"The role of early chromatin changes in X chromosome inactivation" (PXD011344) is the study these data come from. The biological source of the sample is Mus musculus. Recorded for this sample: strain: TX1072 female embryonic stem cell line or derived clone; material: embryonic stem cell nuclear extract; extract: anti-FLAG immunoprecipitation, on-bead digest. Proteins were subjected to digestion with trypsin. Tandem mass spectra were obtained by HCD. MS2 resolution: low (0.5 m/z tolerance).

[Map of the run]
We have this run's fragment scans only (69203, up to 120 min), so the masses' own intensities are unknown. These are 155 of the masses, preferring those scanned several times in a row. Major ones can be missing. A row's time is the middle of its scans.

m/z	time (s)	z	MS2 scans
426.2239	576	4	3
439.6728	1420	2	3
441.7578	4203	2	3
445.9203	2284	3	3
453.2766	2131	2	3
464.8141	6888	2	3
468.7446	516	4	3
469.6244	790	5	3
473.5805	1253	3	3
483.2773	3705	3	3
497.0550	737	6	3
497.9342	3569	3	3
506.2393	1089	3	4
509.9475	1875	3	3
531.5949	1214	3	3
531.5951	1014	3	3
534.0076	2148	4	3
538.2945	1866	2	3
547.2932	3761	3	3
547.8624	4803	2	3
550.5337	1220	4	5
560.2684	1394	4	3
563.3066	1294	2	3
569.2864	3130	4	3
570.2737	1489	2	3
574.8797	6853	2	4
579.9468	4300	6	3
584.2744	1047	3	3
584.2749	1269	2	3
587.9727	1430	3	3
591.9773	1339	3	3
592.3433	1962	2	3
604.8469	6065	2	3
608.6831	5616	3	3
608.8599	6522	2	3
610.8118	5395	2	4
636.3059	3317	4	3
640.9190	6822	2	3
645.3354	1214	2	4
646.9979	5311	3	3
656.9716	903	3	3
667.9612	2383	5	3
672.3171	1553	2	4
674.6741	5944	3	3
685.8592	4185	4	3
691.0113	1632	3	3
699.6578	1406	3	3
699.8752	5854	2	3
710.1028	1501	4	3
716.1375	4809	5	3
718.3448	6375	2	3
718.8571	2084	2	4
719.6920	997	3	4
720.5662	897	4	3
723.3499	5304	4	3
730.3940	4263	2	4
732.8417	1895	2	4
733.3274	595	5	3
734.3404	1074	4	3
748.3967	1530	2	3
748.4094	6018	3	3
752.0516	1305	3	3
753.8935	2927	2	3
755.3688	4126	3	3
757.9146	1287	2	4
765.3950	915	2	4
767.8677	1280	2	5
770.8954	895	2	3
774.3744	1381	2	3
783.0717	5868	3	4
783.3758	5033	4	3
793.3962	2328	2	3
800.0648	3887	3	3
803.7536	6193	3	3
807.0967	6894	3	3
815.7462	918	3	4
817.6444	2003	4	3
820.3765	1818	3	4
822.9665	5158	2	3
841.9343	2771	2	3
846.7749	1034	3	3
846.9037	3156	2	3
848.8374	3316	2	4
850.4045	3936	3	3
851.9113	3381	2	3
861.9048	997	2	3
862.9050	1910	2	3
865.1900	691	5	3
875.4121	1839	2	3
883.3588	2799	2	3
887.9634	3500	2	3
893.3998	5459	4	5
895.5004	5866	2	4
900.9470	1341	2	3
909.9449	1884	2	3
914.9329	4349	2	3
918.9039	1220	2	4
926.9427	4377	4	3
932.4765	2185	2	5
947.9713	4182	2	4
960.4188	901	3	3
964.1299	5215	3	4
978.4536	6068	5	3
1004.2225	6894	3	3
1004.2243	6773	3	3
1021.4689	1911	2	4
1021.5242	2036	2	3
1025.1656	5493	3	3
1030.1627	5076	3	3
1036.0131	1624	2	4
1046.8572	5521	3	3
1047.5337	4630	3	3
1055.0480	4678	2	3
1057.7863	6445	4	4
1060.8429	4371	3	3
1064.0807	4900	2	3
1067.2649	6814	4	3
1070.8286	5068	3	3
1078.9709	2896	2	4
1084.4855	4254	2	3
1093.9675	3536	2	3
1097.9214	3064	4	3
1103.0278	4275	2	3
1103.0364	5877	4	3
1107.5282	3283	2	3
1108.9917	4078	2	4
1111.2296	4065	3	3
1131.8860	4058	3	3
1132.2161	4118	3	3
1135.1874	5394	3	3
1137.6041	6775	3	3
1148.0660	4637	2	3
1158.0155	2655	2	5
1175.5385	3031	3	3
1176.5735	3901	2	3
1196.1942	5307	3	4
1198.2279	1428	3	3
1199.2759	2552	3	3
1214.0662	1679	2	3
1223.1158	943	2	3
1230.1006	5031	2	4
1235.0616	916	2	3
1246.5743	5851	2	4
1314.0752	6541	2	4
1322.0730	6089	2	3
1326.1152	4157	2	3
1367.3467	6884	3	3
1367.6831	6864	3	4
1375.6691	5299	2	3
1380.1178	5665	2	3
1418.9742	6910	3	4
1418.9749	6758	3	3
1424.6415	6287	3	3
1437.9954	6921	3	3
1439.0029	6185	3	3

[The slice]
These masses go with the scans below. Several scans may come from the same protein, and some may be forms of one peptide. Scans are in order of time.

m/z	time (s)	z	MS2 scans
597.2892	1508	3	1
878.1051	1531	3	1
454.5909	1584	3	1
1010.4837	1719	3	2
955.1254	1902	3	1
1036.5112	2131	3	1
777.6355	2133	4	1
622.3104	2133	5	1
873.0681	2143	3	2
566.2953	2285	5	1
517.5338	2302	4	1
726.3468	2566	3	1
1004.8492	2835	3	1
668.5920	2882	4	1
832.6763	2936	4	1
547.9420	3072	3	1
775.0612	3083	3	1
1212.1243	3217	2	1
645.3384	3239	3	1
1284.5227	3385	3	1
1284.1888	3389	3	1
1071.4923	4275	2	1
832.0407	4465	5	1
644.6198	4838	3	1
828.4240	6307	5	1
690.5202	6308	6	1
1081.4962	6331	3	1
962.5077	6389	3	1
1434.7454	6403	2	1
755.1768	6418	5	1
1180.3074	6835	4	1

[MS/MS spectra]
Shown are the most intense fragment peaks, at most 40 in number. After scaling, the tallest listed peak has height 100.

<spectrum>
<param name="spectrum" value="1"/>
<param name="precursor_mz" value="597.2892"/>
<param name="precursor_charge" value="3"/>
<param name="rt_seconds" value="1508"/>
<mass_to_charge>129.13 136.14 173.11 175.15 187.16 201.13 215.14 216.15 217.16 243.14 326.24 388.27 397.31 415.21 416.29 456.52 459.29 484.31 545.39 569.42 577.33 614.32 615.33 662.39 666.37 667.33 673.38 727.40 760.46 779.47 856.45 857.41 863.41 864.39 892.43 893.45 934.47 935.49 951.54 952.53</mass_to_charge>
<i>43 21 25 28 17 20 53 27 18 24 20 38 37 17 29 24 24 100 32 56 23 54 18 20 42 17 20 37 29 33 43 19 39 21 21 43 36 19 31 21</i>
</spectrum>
Top candidate: AREQELEACSQELQR
Match probability: 99%
Runners-up: none found
Protein: Leucine zipper putative tumor suppressor 2 (Lzts2, Q91YU6)
Fragment ions:
ion	m/z
y1	175.15
b4 2+	243.14
y3	416.29
y4	545.39
b5	614.32
b5 isotope	615.33
y5	673.38
b6	727.40
y6	760.46
b7	856.45
b7 isotope	857.41
y7	863.41
y7 isotope	864.39
y8	934.47
y8 isotope	935.49

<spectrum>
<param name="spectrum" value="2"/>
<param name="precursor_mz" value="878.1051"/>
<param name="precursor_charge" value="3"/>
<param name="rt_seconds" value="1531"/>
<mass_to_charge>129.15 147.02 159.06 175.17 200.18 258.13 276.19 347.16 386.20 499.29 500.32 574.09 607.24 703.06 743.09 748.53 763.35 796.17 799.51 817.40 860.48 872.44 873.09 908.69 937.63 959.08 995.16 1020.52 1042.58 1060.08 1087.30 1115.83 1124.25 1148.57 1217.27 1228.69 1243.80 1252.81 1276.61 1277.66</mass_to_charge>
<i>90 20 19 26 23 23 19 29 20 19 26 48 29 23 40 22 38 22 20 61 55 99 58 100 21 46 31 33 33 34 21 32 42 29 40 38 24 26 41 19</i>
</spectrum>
Top candidate: KASVQMATPGAWKQQESSEQLAEK
Match probability: 99%
Runners-up: none found
Protein: Supervillin (Svil, Q8K4L3)
Fragment ions:
ion	m/z
y1-H2O	129.15
y1	147.02
W immonium	159.06
b2	200.18
y2-H2O	258.13
y2	276.19
y3	347.16
b4	386.20
y12 2+	703.06
b14 2+	743.09
y13 2+	796.17
b8-H2O	799.51
b8	817.40
prec-H2O 3+	872.44
y16 2+	908.69
y17 2+	959.08
y9	1020.52
b11	1042.58
y19 2+	1060.08
b20 2+	1087.30
y20 2+	1124.25
y10	1148.57
y22 2+	1217.27
b12	1228.69
b23 2+ or y23-H2O 2+	1243.80
y23 2+	1252.81
y11	1276.61
y11 isotope	1277.66

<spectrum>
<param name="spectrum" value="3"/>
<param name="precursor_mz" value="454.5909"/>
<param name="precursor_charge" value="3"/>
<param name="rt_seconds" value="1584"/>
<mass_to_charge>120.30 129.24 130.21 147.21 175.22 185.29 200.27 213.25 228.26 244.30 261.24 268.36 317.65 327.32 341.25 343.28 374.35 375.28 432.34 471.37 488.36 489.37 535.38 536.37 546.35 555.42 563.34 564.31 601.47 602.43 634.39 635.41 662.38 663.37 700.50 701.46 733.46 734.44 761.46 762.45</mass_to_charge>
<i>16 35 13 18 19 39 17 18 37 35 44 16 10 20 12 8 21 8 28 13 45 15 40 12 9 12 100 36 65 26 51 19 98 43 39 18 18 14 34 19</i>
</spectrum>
Top candidate: SRTSMVVLNINK
Match probability: 99%
Runners-up: none found
Protein: Supervillin (Svil, Q8K4L3)
Fragment ions:
ion	m/z
y1-H2O	129.24
y1	147.21
b2	244.30
y2	261.24
b3-H2O	327.32
y3	374.35
b4	432.34
y4-NH3	471.37
y4	488.36
y4 isotope	489.37
b5-NH3	546.35
b5	563.34
b5 isotope	564.31
y5	601.47
y5 isotope	602.43
b6	662.38
b6 isotope	663.37
y6	700.50
y6 isotope	701.46
b7	761.46
b7 isotope	762.45

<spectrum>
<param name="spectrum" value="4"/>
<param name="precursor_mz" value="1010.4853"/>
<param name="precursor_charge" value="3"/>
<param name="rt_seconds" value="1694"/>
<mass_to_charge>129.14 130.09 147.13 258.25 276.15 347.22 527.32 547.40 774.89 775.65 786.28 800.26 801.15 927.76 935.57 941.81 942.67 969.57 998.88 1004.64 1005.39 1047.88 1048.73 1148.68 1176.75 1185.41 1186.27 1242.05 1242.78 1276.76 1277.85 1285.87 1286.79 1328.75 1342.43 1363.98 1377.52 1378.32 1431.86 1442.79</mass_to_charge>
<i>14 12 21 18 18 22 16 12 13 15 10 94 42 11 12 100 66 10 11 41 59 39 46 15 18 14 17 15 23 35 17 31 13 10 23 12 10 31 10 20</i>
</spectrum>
Top candidate: ALARDQ(+0.98)ANEGRESAEPGEPDSSTLSLAEK
Match probability: 25%
Runners-up: ALARDQAN(+0.98)EGRESAEPGEPDSSTLSLAEK (25%); ALARDQANEGRESAEPGEPDSSTLSLAEK as its M+1 isotope (5%)
Protein: Supervillin (Svil, Q8K4L3), if the peptide is right
Fragment ions (best match):
ion	m/z
y1-H2O	129.14
y1	147.13
y2-H2O	258.25
y2	276.15
y3	347.22
b5	527.32
y5	547.40
b15 2+	800.26
y9	935.57
b18 2+	941.81
prec-H2O 3+	1004.64
b20 2+	1047.88
b23-H2O 2+	1176.75
b23 2+	1185.41
b24 2+	1242.05
y12 or b25-H2O 2+	1276.76
b25 2+	1285.87
b26 2+	1342.43
b27 2+	1377.52

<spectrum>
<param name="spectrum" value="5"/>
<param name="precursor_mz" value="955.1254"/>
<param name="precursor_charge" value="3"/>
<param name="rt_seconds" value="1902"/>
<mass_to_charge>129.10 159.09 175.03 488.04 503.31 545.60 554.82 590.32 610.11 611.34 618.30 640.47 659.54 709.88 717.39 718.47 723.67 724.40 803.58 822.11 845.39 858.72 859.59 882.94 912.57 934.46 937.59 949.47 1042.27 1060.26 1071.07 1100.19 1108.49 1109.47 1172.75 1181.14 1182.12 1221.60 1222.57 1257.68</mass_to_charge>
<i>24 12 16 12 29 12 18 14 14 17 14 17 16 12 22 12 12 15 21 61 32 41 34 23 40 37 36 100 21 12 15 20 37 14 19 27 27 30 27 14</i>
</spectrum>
Top candidate: ESDRYPSGSEIPVVEDEEKVDERAK
Match probability: 90%
Runners-up: none found
Protein: Supervillin (Svil, Q8K4L3)
Fragment ions:
ion	m/z
y1-H2O	129.10
y8 2+ or b4	488.04
y4	503.31
b10 2+	554.82
y10 2+	610.11
b11 2+	611.34
y5	618.30
y6	717.39
y6 isotope	718.47
y14 2+	822.11
y7	845.39
b23 3+	882.94
y24 3+	912.57
prec-H2O 3+	949.47
b10	1108.49
b10 isotope	1109.47
b21 2+	1181.14
b11	1221.60
b11 isotope	1222.57
y22-H2O 2+	1257.68

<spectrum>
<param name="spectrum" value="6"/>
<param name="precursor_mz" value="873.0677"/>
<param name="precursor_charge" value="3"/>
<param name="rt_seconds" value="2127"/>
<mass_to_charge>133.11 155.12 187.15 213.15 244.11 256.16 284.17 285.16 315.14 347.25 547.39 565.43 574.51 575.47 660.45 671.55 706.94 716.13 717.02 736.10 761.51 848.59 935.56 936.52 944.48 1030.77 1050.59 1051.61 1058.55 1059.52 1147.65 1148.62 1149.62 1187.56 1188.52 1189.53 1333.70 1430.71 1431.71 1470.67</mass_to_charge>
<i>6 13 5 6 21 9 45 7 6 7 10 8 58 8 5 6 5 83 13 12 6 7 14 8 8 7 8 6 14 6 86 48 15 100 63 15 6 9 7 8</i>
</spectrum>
Top candidate: DQANEGRESAEPGEPDSSTLSLAEK
Match probability: 99%
Runners-up: none found
Protein: Supervillin (Svil, Q8K4L3)
Fragment ions:
ion	m/z
b2	244.11
b3	315.14
y3	347.25
y5	547.39
y11 2+	574.51
y6	660.45
b13 2+	671.55
y14-H2O 2+	706.94
y14 2+	716.13
b14 2+	736.10
y7	761.51
y8	848.59
y9	935.56
y9 isotope	936.52
y20 2+	1030.77
y10	1050.59
y10 isotope	1051.61
b10	1058.55
b10 isotope	1059.52
y11	1147.65
y11 isotope	1148.62
b11 or y23 2+	1187.56
y13	1333.70
y14	1430.71
y14 isotope	1431.71
b14	1470.67

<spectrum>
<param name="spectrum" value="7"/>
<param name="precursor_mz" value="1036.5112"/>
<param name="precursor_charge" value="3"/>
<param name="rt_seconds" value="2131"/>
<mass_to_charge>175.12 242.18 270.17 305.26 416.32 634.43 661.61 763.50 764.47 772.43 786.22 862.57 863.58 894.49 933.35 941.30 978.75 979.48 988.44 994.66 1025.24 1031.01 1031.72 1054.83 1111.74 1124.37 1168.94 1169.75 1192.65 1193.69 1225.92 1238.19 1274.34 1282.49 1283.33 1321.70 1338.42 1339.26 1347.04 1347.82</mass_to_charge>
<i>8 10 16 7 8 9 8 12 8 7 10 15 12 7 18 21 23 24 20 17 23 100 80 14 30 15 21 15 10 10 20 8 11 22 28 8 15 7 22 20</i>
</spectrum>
Top candidate: SSLQENLDLKDKQASEENTDVETVMRK
Match probability: 90%
Runners-up: none found
Protein: Supervillin (Svil, Q8K4L3)
Fragment ions:
ion	m/z
b2	175.12
b3-H2O	270.17
b4 or y3-H2O	416.32
y5	634.43
y11 2+	661.61
y6	763.50
b7	772.43
b14 2+	786.22
y7	862.57
y16 2+	933.35
y25 3+	978.75
y18 2+	1054.83
y20 2+	1168.94
y10	1192.65
y22 2+	1282.49
y11	1321.70
y23 2+	1347.04

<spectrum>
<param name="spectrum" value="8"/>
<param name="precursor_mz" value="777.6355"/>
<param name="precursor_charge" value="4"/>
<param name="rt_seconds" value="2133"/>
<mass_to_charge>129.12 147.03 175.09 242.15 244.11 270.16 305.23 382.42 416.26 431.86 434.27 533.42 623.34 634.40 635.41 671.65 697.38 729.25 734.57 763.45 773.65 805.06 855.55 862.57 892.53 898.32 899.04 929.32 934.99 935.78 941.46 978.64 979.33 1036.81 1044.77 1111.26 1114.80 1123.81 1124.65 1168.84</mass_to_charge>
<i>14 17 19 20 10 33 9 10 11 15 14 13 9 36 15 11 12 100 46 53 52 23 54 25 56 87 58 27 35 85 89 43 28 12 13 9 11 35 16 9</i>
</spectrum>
The same neutral mass as scan 7, at another charge and at about the same time. The peaks in common include that scan's b2, y5, y6, y7, y20 2+ and y25 3+.
Top candidate: SSLQENLDLKDKQASEENTDVETVMRK
Match probability: 99%
Runners-up: none found
Protein: Supervillin (Svil, Q8K4L3)
Fragment ions:
ion	m/z
y1-H2O	129.12
y1 or a2	147.03
b2	175.09
b3-H2O	270.16
y6 2+	382.42
b4	416.26
y7 2+	431.86
y3	434.27
y4	533.42
y5	634.40
y5 isotope	635.41
y6	763.45
y14 2+	805.06
y22 3+	855.55
y7	862.57
y23 3+	898.32
b25 3+	935.78
y25 3+	978.64
y19 2+	1111.26
b20-H2O 2+	1114.80
b20 2+	1123.81
y20 2+	1168.84

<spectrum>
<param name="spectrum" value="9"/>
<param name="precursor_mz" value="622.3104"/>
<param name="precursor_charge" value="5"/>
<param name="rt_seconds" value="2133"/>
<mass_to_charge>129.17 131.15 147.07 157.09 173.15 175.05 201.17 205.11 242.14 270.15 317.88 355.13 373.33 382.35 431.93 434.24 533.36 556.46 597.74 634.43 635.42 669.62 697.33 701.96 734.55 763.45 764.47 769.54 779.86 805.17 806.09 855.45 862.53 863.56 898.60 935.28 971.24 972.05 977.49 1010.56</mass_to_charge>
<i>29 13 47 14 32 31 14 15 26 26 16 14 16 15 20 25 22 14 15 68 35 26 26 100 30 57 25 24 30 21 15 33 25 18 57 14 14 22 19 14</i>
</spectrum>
The same neutral mass as scan 8, at another charge and at about the same time. Shared peaks include scan 8's y4, y5, y6, y6 2+, y7, y7 2+, y14 2+ and y22 3+.
Top candidate: SSLQENLDLKDKQASEENTDVETVMRK
Match probability: 99%
Runners-up: none found
Protein: Supervillin (Svil, Q8K4L3)
Fragment ions:
ion	m/z
y1-H2O	129.17
y1	147.07
b2-H2O	157.09
b2	175.05
b3-H2O	270.15
y5 2+	317.88
y6 2+	382.35
y7 2+	431.93
y3	434.24
y4	533.36
y5	634.43
y5 isotope	635.42
y6	763.45
y6 isotope	764.47
y13 2+	769.54
y14 2+	805.17
y22 3+	855.45
y7	862.53
y8	977.49

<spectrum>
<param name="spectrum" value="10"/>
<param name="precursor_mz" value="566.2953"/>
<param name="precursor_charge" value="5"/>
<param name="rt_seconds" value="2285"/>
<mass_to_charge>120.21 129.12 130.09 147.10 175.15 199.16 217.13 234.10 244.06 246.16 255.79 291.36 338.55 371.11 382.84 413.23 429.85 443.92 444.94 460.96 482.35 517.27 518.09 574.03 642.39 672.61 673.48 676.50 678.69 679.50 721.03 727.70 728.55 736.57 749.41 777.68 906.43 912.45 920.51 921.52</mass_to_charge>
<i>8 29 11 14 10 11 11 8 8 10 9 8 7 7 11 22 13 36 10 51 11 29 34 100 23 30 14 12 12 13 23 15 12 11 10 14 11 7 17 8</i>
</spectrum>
Top candidate: RQQPAPAHFLPIQSESSTFDRVTSK
Match probability: 99%
Runners-up: none found
Protein: Supervillin (Svil, Q8K4L3)
Fragment ions:
ion	m/z
F immonium	120.21
a1 or y1-H2O	129.12
y1	147.10
y2-NH3	217.13
y2	234.10
b4 2+	255.79
b5 2+	291.36
b3	413.23
b8 2+	443.92
a4	482.35
b9 2+	517.27
b10 2+	574.03
y12 2+	672.61
y13 2+	736.57
b7	749.41

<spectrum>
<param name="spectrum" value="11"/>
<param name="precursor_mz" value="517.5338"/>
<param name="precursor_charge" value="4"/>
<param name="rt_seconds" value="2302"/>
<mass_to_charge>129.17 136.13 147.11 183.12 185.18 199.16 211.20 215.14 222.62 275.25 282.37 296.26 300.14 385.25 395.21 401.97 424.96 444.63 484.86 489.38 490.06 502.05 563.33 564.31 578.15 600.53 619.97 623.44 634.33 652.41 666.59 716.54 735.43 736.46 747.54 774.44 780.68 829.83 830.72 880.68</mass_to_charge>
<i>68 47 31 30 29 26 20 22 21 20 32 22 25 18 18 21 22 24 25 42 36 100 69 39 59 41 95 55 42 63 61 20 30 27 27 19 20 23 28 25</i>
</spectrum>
Top candidate: IPPTVEVIEKEQNWEKK
Match probability: 99%
Runners-up: none found
Protein: Spindle and centriole-associated protein 1 (Spice1, Q8C804)
Fragment ions:
ion	m/z
y1-H2O	129.17
y1	147.11
a2	183.12
b2	211.20
y2	275.25
y10 3+	444.63
b9 2+	490.06
y15 3+	619.97
y16 3+	652.41
y10 2+	666.59
y12 2+	780.68
y13 2+	829.83
y14 2+	880.68

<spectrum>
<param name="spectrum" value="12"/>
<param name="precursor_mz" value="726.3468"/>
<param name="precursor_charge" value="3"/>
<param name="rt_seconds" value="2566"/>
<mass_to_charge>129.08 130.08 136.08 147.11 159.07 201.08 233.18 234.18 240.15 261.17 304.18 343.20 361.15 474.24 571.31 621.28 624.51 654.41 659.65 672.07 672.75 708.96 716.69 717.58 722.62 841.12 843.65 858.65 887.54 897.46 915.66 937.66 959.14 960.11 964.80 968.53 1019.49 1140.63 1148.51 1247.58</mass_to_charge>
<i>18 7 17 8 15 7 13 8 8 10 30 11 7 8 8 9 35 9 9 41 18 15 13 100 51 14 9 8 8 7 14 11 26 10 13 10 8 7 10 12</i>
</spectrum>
Top candidate: YPSGSEIPVVEDEEKVDER
Match probability: 99%
Runners-up: none found
Protein: Supervillin (Svil, Q8K4L3)
Fragment ions:
ion	m/z
Y immonium	136.08
y3-H2O 2+	201.08
a2	233.18
b2	261.17
y2	304.18
b5-H2O	474.24
b6	621.28
y10 2+	624.51
y18 3+	672.07
y12 2+	722.62
y14 2+	843.65
y16 2+	915.66
b17 2+	937.66
y17 2+	959.14
y8	1019.49
b11-H2O	1140.63
y9	1148.51
y10	1247.58

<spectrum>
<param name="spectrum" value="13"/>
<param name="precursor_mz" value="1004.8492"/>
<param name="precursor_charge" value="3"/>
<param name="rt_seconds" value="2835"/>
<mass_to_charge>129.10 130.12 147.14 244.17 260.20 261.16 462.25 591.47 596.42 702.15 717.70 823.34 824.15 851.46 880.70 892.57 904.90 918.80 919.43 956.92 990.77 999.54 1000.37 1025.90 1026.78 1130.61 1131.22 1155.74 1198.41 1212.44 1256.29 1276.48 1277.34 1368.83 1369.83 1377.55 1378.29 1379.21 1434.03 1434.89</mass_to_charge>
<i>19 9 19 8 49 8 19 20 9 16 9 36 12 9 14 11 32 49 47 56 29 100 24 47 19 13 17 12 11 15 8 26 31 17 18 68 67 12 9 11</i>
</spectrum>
Top candidate: SRGTTPVSKPLEDIEARPDMQLESDLK
Match probability: 90%
Runners-up: none found
Protein: Supervillin (Svil, Q8K4L3)
Fragment ions:
ion	m/z
y1-H2O	129.10
y1	147.14
b2	244.17
y2	260.20
y4	462.25
y5	591.47
y12 2+	702.15
y14 2+	823.34
b23 3+	851.46
y15 2+	880.70
y24 3+	904.90
b25 3+	918.80
b17 2+	919.43
b19 2+	1025.90
b23 2+	1276.48
b25 2+	1377.55
b26 2+	1434.03

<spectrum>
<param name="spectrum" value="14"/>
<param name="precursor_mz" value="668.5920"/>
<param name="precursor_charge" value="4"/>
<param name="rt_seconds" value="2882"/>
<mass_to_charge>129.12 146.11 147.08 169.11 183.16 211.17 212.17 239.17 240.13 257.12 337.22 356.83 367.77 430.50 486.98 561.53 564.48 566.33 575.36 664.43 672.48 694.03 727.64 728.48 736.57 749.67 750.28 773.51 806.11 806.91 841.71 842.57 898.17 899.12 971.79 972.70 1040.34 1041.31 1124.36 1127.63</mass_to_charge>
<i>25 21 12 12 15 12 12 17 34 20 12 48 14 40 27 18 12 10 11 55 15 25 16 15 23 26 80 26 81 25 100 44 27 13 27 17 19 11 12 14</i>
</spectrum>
Relative to scan 10, this peptide measures about 156.10 Da lighter. Shared peaks include that scan's y12 2+ and y13 2+. Shifted by that mass: that scan's b3 to 257.12 (b2 here).
Top candidate: QQPAPAHFLPIQSESSTFDRVTSK
Match probability: 99%
Runners-up: none found
Protein: Supervillin (Svil, Q8K4L3)
Fragment ions:
ion	m/z
y1-H2O or b2 2+	129.12
b2-H2O	239.17
b2-NH3	240.13
b2	257.12
b3-NH3	337.22
y15 3+	561.53
y10 2+	564.48
b6-H2O	575.36
prec-H2O 4+	664.43
y12 2+	672.48
y18 3+	694.03
y13 2+	736.57
y22 3+	806.11
y15 2+	841.71
y16 2+	898.17
y17 2+	971.79
y18 2+ or y9	1040.34
y20 2+	1124.36
y10	1127.63

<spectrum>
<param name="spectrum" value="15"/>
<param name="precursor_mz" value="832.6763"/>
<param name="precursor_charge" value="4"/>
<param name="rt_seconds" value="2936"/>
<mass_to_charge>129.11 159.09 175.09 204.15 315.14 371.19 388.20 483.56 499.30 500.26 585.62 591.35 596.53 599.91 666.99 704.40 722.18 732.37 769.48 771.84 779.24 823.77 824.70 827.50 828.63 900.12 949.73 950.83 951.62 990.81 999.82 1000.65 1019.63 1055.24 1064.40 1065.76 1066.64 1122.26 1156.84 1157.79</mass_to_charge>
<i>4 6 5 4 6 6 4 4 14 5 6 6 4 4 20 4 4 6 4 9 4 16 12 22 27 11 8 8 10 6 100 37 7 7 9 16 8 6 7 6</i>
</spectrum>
Top candidate: HSTVSEKGTSALMTVELDEERGAQVQVLQGK
Match probability: 90%
Runners-up: none found
Protein: Supervillin (Svil, Q8K4L3)
Fragment ions:
ion	m/z
y1-H2O	129.11
y2	204.15
y3-NH3	315.14
b12 2+	599.91
b7	769.48
y16 2+	900.12
y17 2+	949.73
y19 2+	1065.76
y20 2+	1122.26

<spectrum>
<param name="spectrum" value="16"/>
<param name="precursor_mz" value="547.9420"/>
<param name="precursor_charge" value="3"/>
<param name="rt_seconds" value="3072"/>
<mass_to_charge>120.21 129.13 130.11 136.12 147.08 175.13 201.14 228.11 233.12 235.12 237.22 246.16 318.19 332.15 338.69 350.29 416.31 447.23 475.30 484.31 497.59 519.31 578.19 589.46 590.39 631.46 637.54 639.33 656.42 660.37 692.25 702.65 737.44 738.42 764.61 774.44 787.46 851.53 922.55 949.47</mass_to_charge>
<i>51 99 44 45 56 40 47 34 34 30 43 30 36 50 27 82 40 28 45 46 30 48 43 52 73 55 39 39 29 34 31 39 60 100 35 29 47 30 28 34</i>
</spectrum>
Top candidate: LFKNPCAMFASGEVK
Match probability: 99%
Runners-up: none found
Protein: Supervillin (Svil, Q8K4L3)
Fragment ions:
ion	m/z
F immonium	120.21
y1-H2O	129.13
y1	147.08
y2-H2O	228.11
a2	233.12
y2	246.16
y5	519.31
y6	590.39
y7	737.44
b7	774.44
y8-NH3	851.53
y9-NH3	922.55

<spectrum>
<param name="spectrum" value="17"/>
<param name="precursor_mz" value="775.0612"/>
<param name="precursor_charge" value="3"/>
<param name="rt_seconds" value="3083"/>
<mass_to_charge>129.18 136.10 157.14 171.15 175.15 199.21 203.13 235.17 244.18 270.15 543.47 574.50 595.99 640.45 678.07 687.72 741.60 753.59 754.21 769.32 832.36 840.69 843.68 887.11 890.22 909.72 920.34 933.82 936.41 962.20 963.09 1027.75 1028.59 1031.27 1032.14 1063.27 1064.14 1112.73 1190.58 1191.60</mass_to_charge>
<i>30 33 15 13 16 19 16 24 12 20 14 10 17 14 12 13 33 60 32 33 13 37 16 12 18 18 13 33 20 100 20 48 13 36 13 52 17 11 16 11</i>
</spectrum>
Top candidate: TPAMGSVSSLISGRPCPGGPAPQR
Match probability: 90%
Runners-up: none found
Protein: Leucine zipper putative tumor suppressor 2 (Lzts2, Q91YU6)
Fragment ions:
ion	m/z
y1-H2O	157.14
a2	171.15
y1	175.15
b2	199.21
b3	270.15
y13 2+	640.45
y23 3+	741.60
y15 2+	753.59
prec-H2O 3+	769.32
y17 2+	840.69
y18 2+	890.22
y19 2+	933.82
y20 2+	962.20
y21 2+	1027.75
y22 2+	1063.27

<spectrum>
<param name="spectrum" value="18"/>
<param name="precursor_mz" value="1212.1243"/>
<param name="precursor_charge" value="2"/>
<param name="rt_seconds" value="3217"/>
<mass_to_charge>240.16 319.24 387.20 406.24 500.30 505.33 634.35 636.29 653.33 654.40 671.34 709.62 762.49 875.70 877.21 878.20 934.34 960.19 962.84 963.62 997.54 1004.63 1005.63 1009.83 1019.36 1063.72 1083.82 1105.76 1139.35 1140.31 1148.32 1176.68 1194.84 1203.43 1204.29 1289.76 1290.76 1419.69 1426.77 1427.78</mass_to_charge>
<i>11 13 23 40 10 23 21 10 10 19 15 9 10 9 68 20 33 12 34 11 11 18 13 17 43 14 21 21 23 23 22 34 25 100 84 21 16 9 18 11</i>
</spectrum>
Top candidate: GSLELGNPSAAHLGDELKEVSTAK
Match probability: 99%
Runners-up: none found
Protein: Supervillin (Svil, Q8K4L3)
Fragment ions:
ion	m/z
b3-H2O	240.16
y3	319.24
b4	387.20
y4	406.24
b5	500.30
y5	505.33
y6	634.35
b7-H2O	653.33
b7-NH3	654.40
b7	671.34
y7	762.49
y8	875.70
y17 2+	877.21
y18 2+	934.34
b19 2+	960.19
y19 2+	962.84
b11	997.54
y9	1004.63
y9 isotope	1005.63
y20 2+	1019.36
y21 2+	1083.82
y11	1176.68
prec-H2O 2+	1203.43
y12	1289.76
y12 isotope	1290.76
b15	1419.69
y13	1426.77
y13 isotope	1427.78

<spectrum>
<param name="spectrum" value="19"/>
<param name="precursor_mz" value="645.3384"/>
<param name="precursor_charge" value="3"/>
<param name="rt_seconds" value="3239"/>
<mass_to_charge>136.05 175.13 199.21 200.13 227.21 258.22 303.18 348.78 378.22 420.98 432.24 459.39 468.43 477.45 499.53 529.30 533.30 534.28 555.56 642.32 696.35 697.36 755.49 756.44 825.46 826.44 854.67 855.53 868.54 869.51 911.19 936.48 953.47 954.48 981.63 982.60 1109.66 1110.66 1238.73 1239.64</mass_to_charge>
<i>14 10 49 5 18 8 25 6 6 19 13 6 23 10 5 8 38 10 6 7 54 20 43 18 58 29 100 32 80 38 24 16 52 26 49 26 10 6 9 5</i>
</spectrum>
Top candidate: LLAARDDLLQEYTEQR
Match probability: 99%
Runners-up: none found
Protein: Supervillin (Svil, Q8K4L3)
Fragment ions:
ion	m/z
Y immonium	136.05
y1	175.13
a2	199.21
b2	227.21
y2	303.18
y5 2+	348.78
b7 2+	378.22
y3	432.24
y7 2+	477.45
y4	533.30
y4 isotope	534.28
b10 2+	555.56
y5	696.35
y5 isotope	697.36
b7	755.49
b7 isotope	756.44
y6	825.46
y6 isotope	826.44
y14 2+	854.67
b8	868.54
b8 isotope	869.51
y15 2+	911.19
y7-NH3	936.48
y7	953.47
y7 isotope	954.48
b9	981.63
b9 isotope	982.60
b10	1109.66
b10 isotope	1110.66
b11	1238.73
b11 isotope	1239.64

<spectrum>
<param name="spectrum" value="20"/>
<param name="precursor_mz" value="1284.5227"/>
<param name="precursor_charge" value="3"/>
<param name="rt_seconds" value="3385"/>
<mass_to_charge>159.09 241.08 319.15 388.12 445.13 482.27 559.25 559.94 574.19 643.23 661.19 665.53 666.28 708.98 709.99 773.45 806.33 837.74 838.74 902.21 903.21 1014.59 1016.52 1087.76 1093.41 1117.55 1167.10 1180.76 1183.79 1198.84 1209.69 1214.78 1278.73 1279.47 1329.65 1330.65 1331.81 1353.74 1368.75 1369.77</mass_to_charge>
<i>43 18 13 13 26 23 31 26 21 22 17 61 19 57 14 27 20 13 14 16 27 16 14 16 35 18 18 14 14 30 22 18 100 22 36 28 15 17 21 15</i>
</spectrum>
Top candidate: unidentified

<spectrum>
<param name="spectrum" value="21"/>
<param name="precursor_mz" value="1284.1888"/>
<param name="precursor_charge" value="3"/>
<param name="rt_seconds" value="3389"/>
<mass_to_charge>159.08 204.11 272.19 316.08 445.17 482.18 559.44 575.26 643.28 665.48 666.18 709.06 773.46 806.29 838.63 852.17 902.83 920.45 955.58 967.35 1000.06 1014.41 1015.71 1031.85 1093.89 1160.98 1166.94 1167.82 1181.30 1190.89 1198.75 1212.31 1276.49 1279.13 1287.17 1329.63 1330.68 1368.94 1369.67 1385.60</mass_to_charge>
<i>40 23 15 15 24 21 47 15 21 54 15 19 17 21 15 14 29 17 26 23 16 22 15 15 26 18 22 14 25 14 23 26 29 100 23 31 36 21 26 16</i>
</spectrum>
Top candidate: (+42.01)-SEWESYYKTEGEEEEEEEESPDTGGEYKYSGR
Match probability: 90%
Runners-up: none found
Protein: X-ray repair cross-complementing protein 6 (Xrcc6, P23475)
Fragment ions:
ion	m/z
W immonium	159.08
b3	445.17
y4	482.18
y10 2+	559.44
b5-H2O	643.28
y12 2+	665.48
y13 2+	709.06
y6	773.46
b6-H2O	806.29
y16 2+	902.83
y25 3+	955.58
y17 2+	967.35
y18 2+	1031.85
y12	1329.63
y24 2+	1368.94
b11-NH3	1385.60

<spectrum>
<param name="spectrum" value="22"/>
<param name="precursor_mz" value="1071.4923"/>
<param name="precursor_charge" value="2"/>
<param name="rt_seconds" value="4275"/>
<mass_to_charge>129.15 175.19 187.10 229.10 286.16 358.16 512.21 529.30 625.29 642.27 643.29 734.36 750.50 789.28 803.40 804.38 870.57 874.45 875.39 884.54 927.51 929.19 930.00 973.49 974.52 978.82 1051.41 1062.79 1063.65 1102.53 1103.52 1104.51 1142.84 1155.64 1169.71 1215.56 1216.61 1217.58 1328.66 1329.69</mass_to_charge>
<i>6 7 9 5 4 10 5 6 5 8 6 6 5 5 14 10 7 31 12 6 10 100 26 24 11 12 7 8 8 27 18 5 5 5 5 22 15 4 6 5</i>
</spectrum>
Top candidate: GEVPME(-18.01)GNLLEVACH(+15.99)CSSLR
Match probability: 25%
Runners-up: GEVPM(+15.99)E(-18.01)GNLLEVACHCSSLR (10%)
Same sequence; the site is what is uncertain.
Protein: Supervillin (Svil, Q8K4L3), if the peptide is right
Fragment ions (best match):
ion	m/z
y1	175.19
b2	187.10
b3	286.16
y3-NH3	358.16
b6	625.29
y14-H2O 2+	750.50
y7-H2O	803.40
y8-H2O	874.45
y8-H2O isotope	875.39
b17 2+	884.54
y17 2+	929.19
y9-H2O	973.49
y9-H2O isotope	974.52
y18 2+	978.82
prec-H2O 2+	1062.79
y10-H2O	1102.53
y10-H2O isotope	1103.52
y11-H2O	1215.56
y11-H2O isotope	1216.61
y12-H2O	1328.66

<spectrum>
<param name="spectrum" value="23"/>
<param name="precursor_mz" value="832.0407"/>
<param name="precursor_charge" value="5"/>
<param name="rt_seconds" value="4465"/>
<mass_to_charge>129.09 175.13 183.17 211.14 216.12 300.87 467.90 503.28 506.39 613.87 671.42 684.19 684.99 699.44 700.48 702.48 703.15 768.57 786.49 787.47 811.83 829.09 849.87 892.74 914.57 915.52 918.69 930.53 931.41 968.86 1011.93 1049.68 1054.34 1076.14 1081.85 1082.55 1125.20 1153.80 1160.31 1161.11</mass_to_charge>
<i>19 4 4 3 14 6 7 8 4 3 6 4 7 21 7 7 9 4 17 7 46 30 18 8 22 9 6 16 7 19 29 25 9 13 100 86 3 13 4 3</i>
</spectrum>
Top candidate: SRGTTPVSKPLEDIEARPDMQLESDLKLDRLETFLR
Match probability: 90%
Runners-up: none found
Protein: Supervillin (Svil, Q8K4L3)
Fragment ions:
ion	m/z
y1	175.13
a2	216.12
b6 2+	300.87
y7 2+	467.90
b5	503.28
b10 2+	506.39
a7	671.42
b13 2+	684.99
b7	699.44
b7 isotope	700.48
y11 2+	702.48
b8	786.49
b8 isotope	787.47
y21 3+	849.87
y22 3+	892.74
b9	914.57
b9 isotope	915.52
y23 3+	930.53
y24 3+	968.86
y25 3+	1011.93
y8	1049.68
y17 2+	1054.34
y27 3+	1081.85
y19 2+	1160.31

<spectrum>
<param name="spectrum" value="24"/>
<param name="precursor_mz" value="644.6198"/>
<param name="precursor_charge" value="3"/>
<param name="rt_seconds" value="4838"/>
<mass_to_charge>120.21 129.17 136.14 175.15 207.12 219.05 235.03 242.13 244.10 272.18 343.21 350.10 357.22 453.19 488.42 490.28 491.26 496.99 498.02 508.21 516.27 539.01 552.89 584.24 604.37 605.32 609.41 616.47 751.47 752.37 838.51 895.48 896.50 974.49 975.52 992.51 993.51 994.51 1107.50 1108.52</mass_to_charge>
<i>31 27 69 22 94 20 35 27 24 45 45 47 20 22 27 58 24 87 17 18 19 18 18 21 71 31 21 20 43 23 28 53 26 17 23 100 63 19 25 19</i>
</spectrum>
Top candidate: AYDCMLQDPGSFNFAPR
Match probability: 99%
Runners-up: none found
Protein: Supervillin (Svil, Q8K4L3)
Fragment ions:
ion	m/z
F immonium	120.21
Y immonium	136.14
y1	175.15
a2	207.12
b2	235.03
y2	272.18
y3	343.21
b3	350.10
b4	453.19
y4	490.28
y4 isotope	491.26
y9 2+	496.99
b10-H2O 2+	539.01
b5	584.24
y5	604.37
y5 isotope	605.32
y11-H2O 2+	609.41
y6	751.47
y6 isotope	752.37
y7	838.51
y8	895.48
y8 isotope	896.50
y9-H2O	974.49
y9-NH3	975.52
y9	992.51
y9 isotope	993.51
y10	1107.50
y10 isotope	1108.52

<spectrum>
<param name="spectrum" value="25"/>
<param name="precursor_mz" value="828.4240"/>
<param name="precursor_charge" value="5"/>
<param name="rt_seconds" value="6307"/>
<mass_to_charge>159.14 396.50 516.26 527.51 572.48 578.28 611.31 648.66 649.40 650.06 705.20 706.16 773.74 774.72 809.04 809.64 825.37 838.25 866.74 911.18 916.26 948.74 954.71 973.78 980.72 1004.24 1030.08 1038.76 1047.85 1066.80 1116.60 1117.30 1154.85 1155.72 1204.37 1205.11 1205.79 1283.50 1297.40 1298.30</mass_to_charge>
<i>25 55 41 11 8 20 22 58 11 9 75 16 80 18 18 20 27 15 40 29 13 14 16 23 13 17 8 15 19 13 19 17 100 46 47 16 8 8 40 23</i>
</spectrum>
Top candidate: GYGLVEGDDRRQFEIATVSVDVWHILEFDYSRLPR
Match probability: 90%
Runners-up: none found
Protein: Supervillin (Svil, Q8K4L3)
Fragment ions:
ion	m/z
W immonium	159.14
y6 2+ or b8 2+	396.50
y8 2+	527.51
y5-NH3	611.31
y10 2+	648.66
y11 2+	705.20
y12 2+	773.74
y13 2+	866.74
b24 3+	911.18
y14 2+	916.26
b25 3+	948.74
b17 2+	954.71
y15 2+	973.78
b18 2+	1004.24
b19-H2O 2+	1038.76
b19 2+	1047.85
y17 2+	1066.80
b21 2+	1154.85
b22 2+	1204.37
b23 2+	1297.40

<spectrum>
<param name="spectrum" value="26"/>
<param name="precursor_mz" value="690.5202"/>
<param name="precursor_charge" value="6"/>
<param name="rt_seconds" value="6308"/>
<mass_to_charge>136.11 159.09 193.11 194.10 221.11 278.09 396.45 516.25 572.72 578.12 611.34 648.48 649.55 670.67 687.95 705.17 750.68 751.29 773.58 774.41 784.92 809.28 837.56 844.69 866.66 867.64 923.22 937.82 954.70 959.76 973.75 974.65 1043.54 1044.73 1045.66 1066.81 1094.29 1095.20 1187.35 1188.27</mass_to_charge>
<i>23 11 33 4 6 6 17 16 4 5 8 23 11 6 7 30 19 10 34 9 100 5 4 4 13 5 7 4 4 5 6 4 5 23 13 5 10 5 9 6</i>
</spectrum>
The same neutral mass as scan 25, in a different charge state and at about the same time. The peaks in common include scan 25's b17 2+, y11 2+, y12 2+, y13 2+, y15 2+ and y17 2+.
Top candidate: GYGLVEGDDRRQFEIATVSVDVWHILEFDYSRLPR
Match probability: 90%
Runners-up: none found
Protein: Supervillin (Svil, Q8K4L3)
Fragment ions:
ion	m/z
Y immonium	136.11
W immonium	159.09
a2	193.11
b2	221.11
b3	278.09
y6 2+ or b8 2+	396.45
y5-NH3	611.34
y10 2+ or a7	648.48
y11 2+	705.17
y12 2+	773.58
y13 2+	866.66
b17 2+	954.70
y15 2+	973.75
y17 2+	1066.81

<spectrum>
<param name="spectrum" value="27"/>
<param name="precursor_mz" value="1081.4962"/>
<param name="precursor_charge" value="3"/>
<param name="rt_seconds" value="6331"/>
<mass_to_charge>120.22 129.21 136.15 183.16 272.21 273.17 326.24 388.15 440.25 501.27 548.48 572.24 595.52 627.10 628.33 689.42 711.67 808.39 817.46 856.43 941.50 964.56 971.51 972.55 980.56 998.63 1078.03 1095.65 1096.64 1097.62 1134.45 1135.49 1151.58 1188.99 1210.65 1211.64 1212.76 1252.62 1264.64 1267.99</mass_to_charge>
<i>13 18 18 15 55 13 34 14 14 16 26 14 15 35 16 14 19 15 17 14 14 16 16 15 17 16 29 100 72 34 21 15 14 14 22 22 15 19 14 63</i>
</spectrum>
Top candidate: HLWNGTFDYENCDINPLDPGECNPLIPR
Match probability: 90%
Runners-up: none found
Protein: Supervillin (Svil, Q8K4L3)
Fragment ions:
ion	m/z
F immonium	120.22
Y immonium	136.15
y2	272.21
y10 2+	548.48
y5	595.52
b11 2+	689.42
b7	856.43
y8	941.50
b8	971.51
y9-H2O	980.56
y9	998.63
y10	1095.65
y10 isotope	1096.64
b9	1134.45
b9 isotope	1135.49
b20 2+	1151.58
y11	1210.65
y22 2+ or b22 2+	1267.99

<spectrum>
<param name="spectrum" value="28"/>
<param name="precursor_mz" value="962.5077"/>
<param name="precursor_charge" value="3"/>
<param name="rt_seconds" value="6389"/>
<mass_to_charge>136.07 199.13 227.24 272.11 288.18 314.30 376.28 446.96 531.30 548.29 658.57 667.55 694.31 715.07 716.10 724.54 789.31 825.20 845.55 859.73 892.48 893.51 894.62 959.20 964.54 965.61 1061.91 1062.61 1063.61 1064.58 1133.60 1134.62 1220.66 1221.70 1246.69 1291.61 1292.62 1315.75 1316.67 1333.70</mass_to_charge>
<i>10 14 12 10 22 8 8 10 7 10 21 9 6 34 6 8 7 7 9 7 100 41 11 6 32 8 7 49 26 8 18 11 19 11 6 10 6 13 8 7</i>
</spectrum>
Top candidate: LISFSPTVNTSVSIM(+15.99)ASAVAPTYAGDLR as its M+1 isotope
Match probability: 90%
Runners-up: none found
Protein: Supervillin (Svil, Q8K4L3)
Fragment ions:
ion	m/z
Y immonium	136.07
a2	199.13
b2	227.24
y2	288.18
b3	314.30
y8 2+	446.96
y5	531.30
b5	548.29
b13 2+	667.55
y6	694.31
b14-H2O 2+	715.07
b8	845.55
y8	892.48
y8 isotope	893.51
y10	1062.61
y10 isotope	1063.61
y11	1133.60
y11 isotope	1134.62
y12	1220.66
y12 isotope	1221.70
b12	1246.69
y13	1291.61
y13 isotope	1292.62
b13-H2O	1315.75
b13	1333.70

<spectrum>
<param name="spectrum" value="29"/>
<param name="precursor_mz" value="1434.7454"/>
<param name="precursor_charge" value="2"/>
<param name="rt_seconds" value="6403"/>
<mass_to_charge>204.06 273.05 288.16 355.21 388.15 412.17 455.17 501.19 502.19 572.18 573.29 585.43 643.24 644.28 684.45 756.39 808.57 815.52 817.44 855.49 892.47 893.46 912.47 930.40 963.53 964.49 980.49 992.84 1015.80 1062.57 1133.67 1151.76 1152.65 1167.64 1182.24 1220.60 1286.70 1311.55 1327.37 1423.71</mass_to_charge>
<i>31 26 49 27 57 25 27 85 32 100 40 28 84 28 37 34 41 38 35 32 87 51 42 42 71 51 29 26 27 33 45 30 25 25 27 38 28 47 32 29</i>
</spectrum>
Top candidate: LISFSPTVNTSVSIMASAVAPTYAGDLR
Match probability: 60%
Runners-up: none found
Protein: Supervillin (Svil, Q8K4L3), if the peptide is right
Fragment ions:
ion	m/z
y2	288.16
y8	892.47
y8 isotope	893.46
y9	963.53
y9 isotope	964.49
y10	1062.57
y11	1133.67
y12	1220.60

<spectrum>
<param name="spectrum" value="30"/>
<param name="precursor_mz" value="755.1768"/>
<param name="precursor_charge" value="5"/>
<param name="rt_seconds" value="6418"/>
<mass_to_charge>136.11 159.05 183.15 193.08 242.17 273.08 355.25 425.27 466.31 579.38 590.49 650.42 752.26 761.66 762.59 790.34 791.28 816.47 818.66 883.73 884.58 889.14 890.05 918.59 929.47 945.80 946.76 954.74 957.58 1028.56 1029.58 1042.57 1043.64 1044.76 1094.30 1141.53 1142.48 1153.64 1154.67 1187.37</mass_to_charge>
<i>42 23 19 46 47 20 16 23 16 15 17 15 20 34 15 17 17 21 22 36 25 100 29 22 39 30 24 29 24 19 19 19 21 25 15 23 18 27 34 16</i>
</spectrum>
Compared with scan 26, this peptide measures about 366.23 Da lighter. Shared peaks include scan 26's b17 2+. Shifted by that mass, divided by the ion's charge: scan 26's y12 2+ to 590.49 (y9 2+ here), y15 2+ to 790.34 (y12 2+ here), y17 2+ to 883.73 (y14 2+ here).
Top candidate: GYGLVEGDDRRQFEIATVSVDVWHILEFDYSR
Match probability: 90%
Runners-up: none found
Protein: Supervillin (Svil, Q8K4L3)
Fragment ions:
ion	m/z
Y immonium	136.11
W immonium	159.05
a2	193.08
y3	425.27
y9 2+	590.49
y12 2+	790.34
y6	816.47
y14 2+	883.73
y7	929.47
b17-H2O 2+	945.80
b17 2+	954.74
b27 3+	1029.58
y8	1042.57
b21 2+	1154.67

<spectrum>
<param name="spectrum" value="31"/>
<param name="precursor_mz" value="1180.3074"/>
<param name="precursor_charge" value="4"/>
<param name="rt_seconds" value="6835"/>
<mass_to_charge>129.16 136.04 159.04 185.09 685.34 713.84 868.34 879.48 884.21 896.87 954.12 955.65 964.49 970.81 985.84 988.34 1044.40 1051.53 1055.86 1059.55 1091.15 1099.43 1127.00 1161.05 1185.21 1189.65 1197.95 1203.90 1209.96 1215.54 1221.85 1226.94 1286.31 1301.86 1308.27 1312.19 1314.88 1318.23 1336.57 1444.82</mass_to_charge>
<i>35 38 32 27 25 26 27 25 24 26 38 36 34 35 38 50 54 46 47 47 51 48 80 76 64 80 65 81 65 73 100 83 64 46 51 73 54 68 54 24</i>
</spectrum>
Top candidate: no reliable match

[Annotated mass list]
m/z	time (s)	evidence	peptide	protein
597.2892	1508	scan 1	AREQELEACSQELQR	Lzts2
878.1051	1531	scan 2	KASVQMATPGAWKQQESSEQLAEK	Svil
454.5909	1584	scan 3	SRTSMVVLNINK	Svil
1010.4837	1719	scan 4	ALARDQ(+0.98)ANEGRESAEPGEPDSSTLSLAEK (only a guess)	Svil, if the peptide is right
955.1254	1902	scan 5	ESDRYPSGSEIPVVEDEEKVDERAK	Svil
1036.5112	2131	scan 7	SSLQENLDLKDKQASEENTDVETVMRK	Svil
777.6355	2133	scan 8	SSLQENLDLKDKQASEENTDVETVMRK	Svil
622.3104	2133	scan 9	SSLQENLDLKDKQASEENTDVETVMRK	Svil
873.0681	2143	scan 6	DQANEGRESAEPGEPDSSTLSLAEK	Svil
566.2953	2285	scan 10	RQQPAPAHFLPIQSESSTFDRVTSK	Svil
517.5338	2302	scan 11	IPPTVEVIEKEQNWEKK	Spice1
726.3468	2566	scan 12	YPSGSEIPVVEDEEKVDER	Svil
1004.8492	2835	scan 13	SRGTTPVSKPLEDIEARPDMQLESDLK	Svil
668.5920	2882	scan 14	QQPAPAHFLPIQSESSTFDRVTSK	Svil
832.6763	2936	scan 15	HSTVSEKGTSALMTVELDEERGAQVQVLQGK	Svil
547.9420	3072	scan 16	LFKNPCAMFASGEVK	Svil
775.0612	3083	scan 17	TPAMGSVSSLISGRPCPGGPAPQR	Lzts2
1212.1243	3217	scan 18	GSLELGNPSAAHLGDELKEVSTAK	Svil
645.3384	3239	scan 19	LLAARDDLLQEYTEQR	Svil
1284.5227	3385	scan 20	unknown	-
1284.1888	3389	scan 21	(+42.01)-SEWESYYKTEGEEEEEEEESPDTGGEYKYSGR	Xrcc6
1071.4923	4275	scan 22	GEVPME(-18.01)GNLLEVACH(+15.99)CSSLR (only a guess)	Svil, if the peptide is right
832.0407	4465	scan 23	SRGTTPVSKPLEDIEARPDMQLESDLKLDRLETFLR	Svil
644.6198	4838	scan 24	AYDCMLQDPGSFNFAPR	Svil
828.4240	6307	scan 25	GYGLVEGDDRRQFEIATVSVDVWHILEFDYSRLPR	Svil
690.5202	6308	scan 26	GYGLVEGDDRRQFEIATVSVDVWHILEFDYSRLPR	Svil
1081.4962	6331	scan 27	HLWNGTFDYENCDINPLDPGECNPLIPR	Svil
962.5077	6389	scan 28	LISFSPTVNTSVSIM(+15.99)ASAVAPTYAGDLR as its M+1 isotope	Svil
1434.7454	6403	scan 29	LISFSPTVNTSVSIMASAVAPTYAGDLR (uncertain)	Svil, if the peptide is right
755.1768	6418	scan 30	GYGLVEGDDRRQFEIATVSVDVWHILEFDYSR	Svil
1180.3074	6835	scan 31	unknown	-

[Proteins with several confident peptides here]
- Scans 1 and 17: 2 peptides of Leucine zipper putative tumor suppressor 2 (Lzts2, Q91YU6). These scans cover residues 23-46 and 503-517 of its 671 residues.
- Scans 2, 3, 5, 6, 7, 8, 9, 10, 12, 13, 14, 15, 16, 18, 19, 23, 24, 25, 26, 27, 28 and 30: 19 peptides of Supervillin (Svil, Q8K4L3). These scans cover residues 312-336, 626-650, 753-777, 827-854, 959-1009, 1029-1067, 1196-1231, 1323-1338, 1581-1608, 1691-1725, 1776-1806, 1864-1875 and 1942-1958 of its 2170 residues. Scans 4, 22 and 29 may belong here too.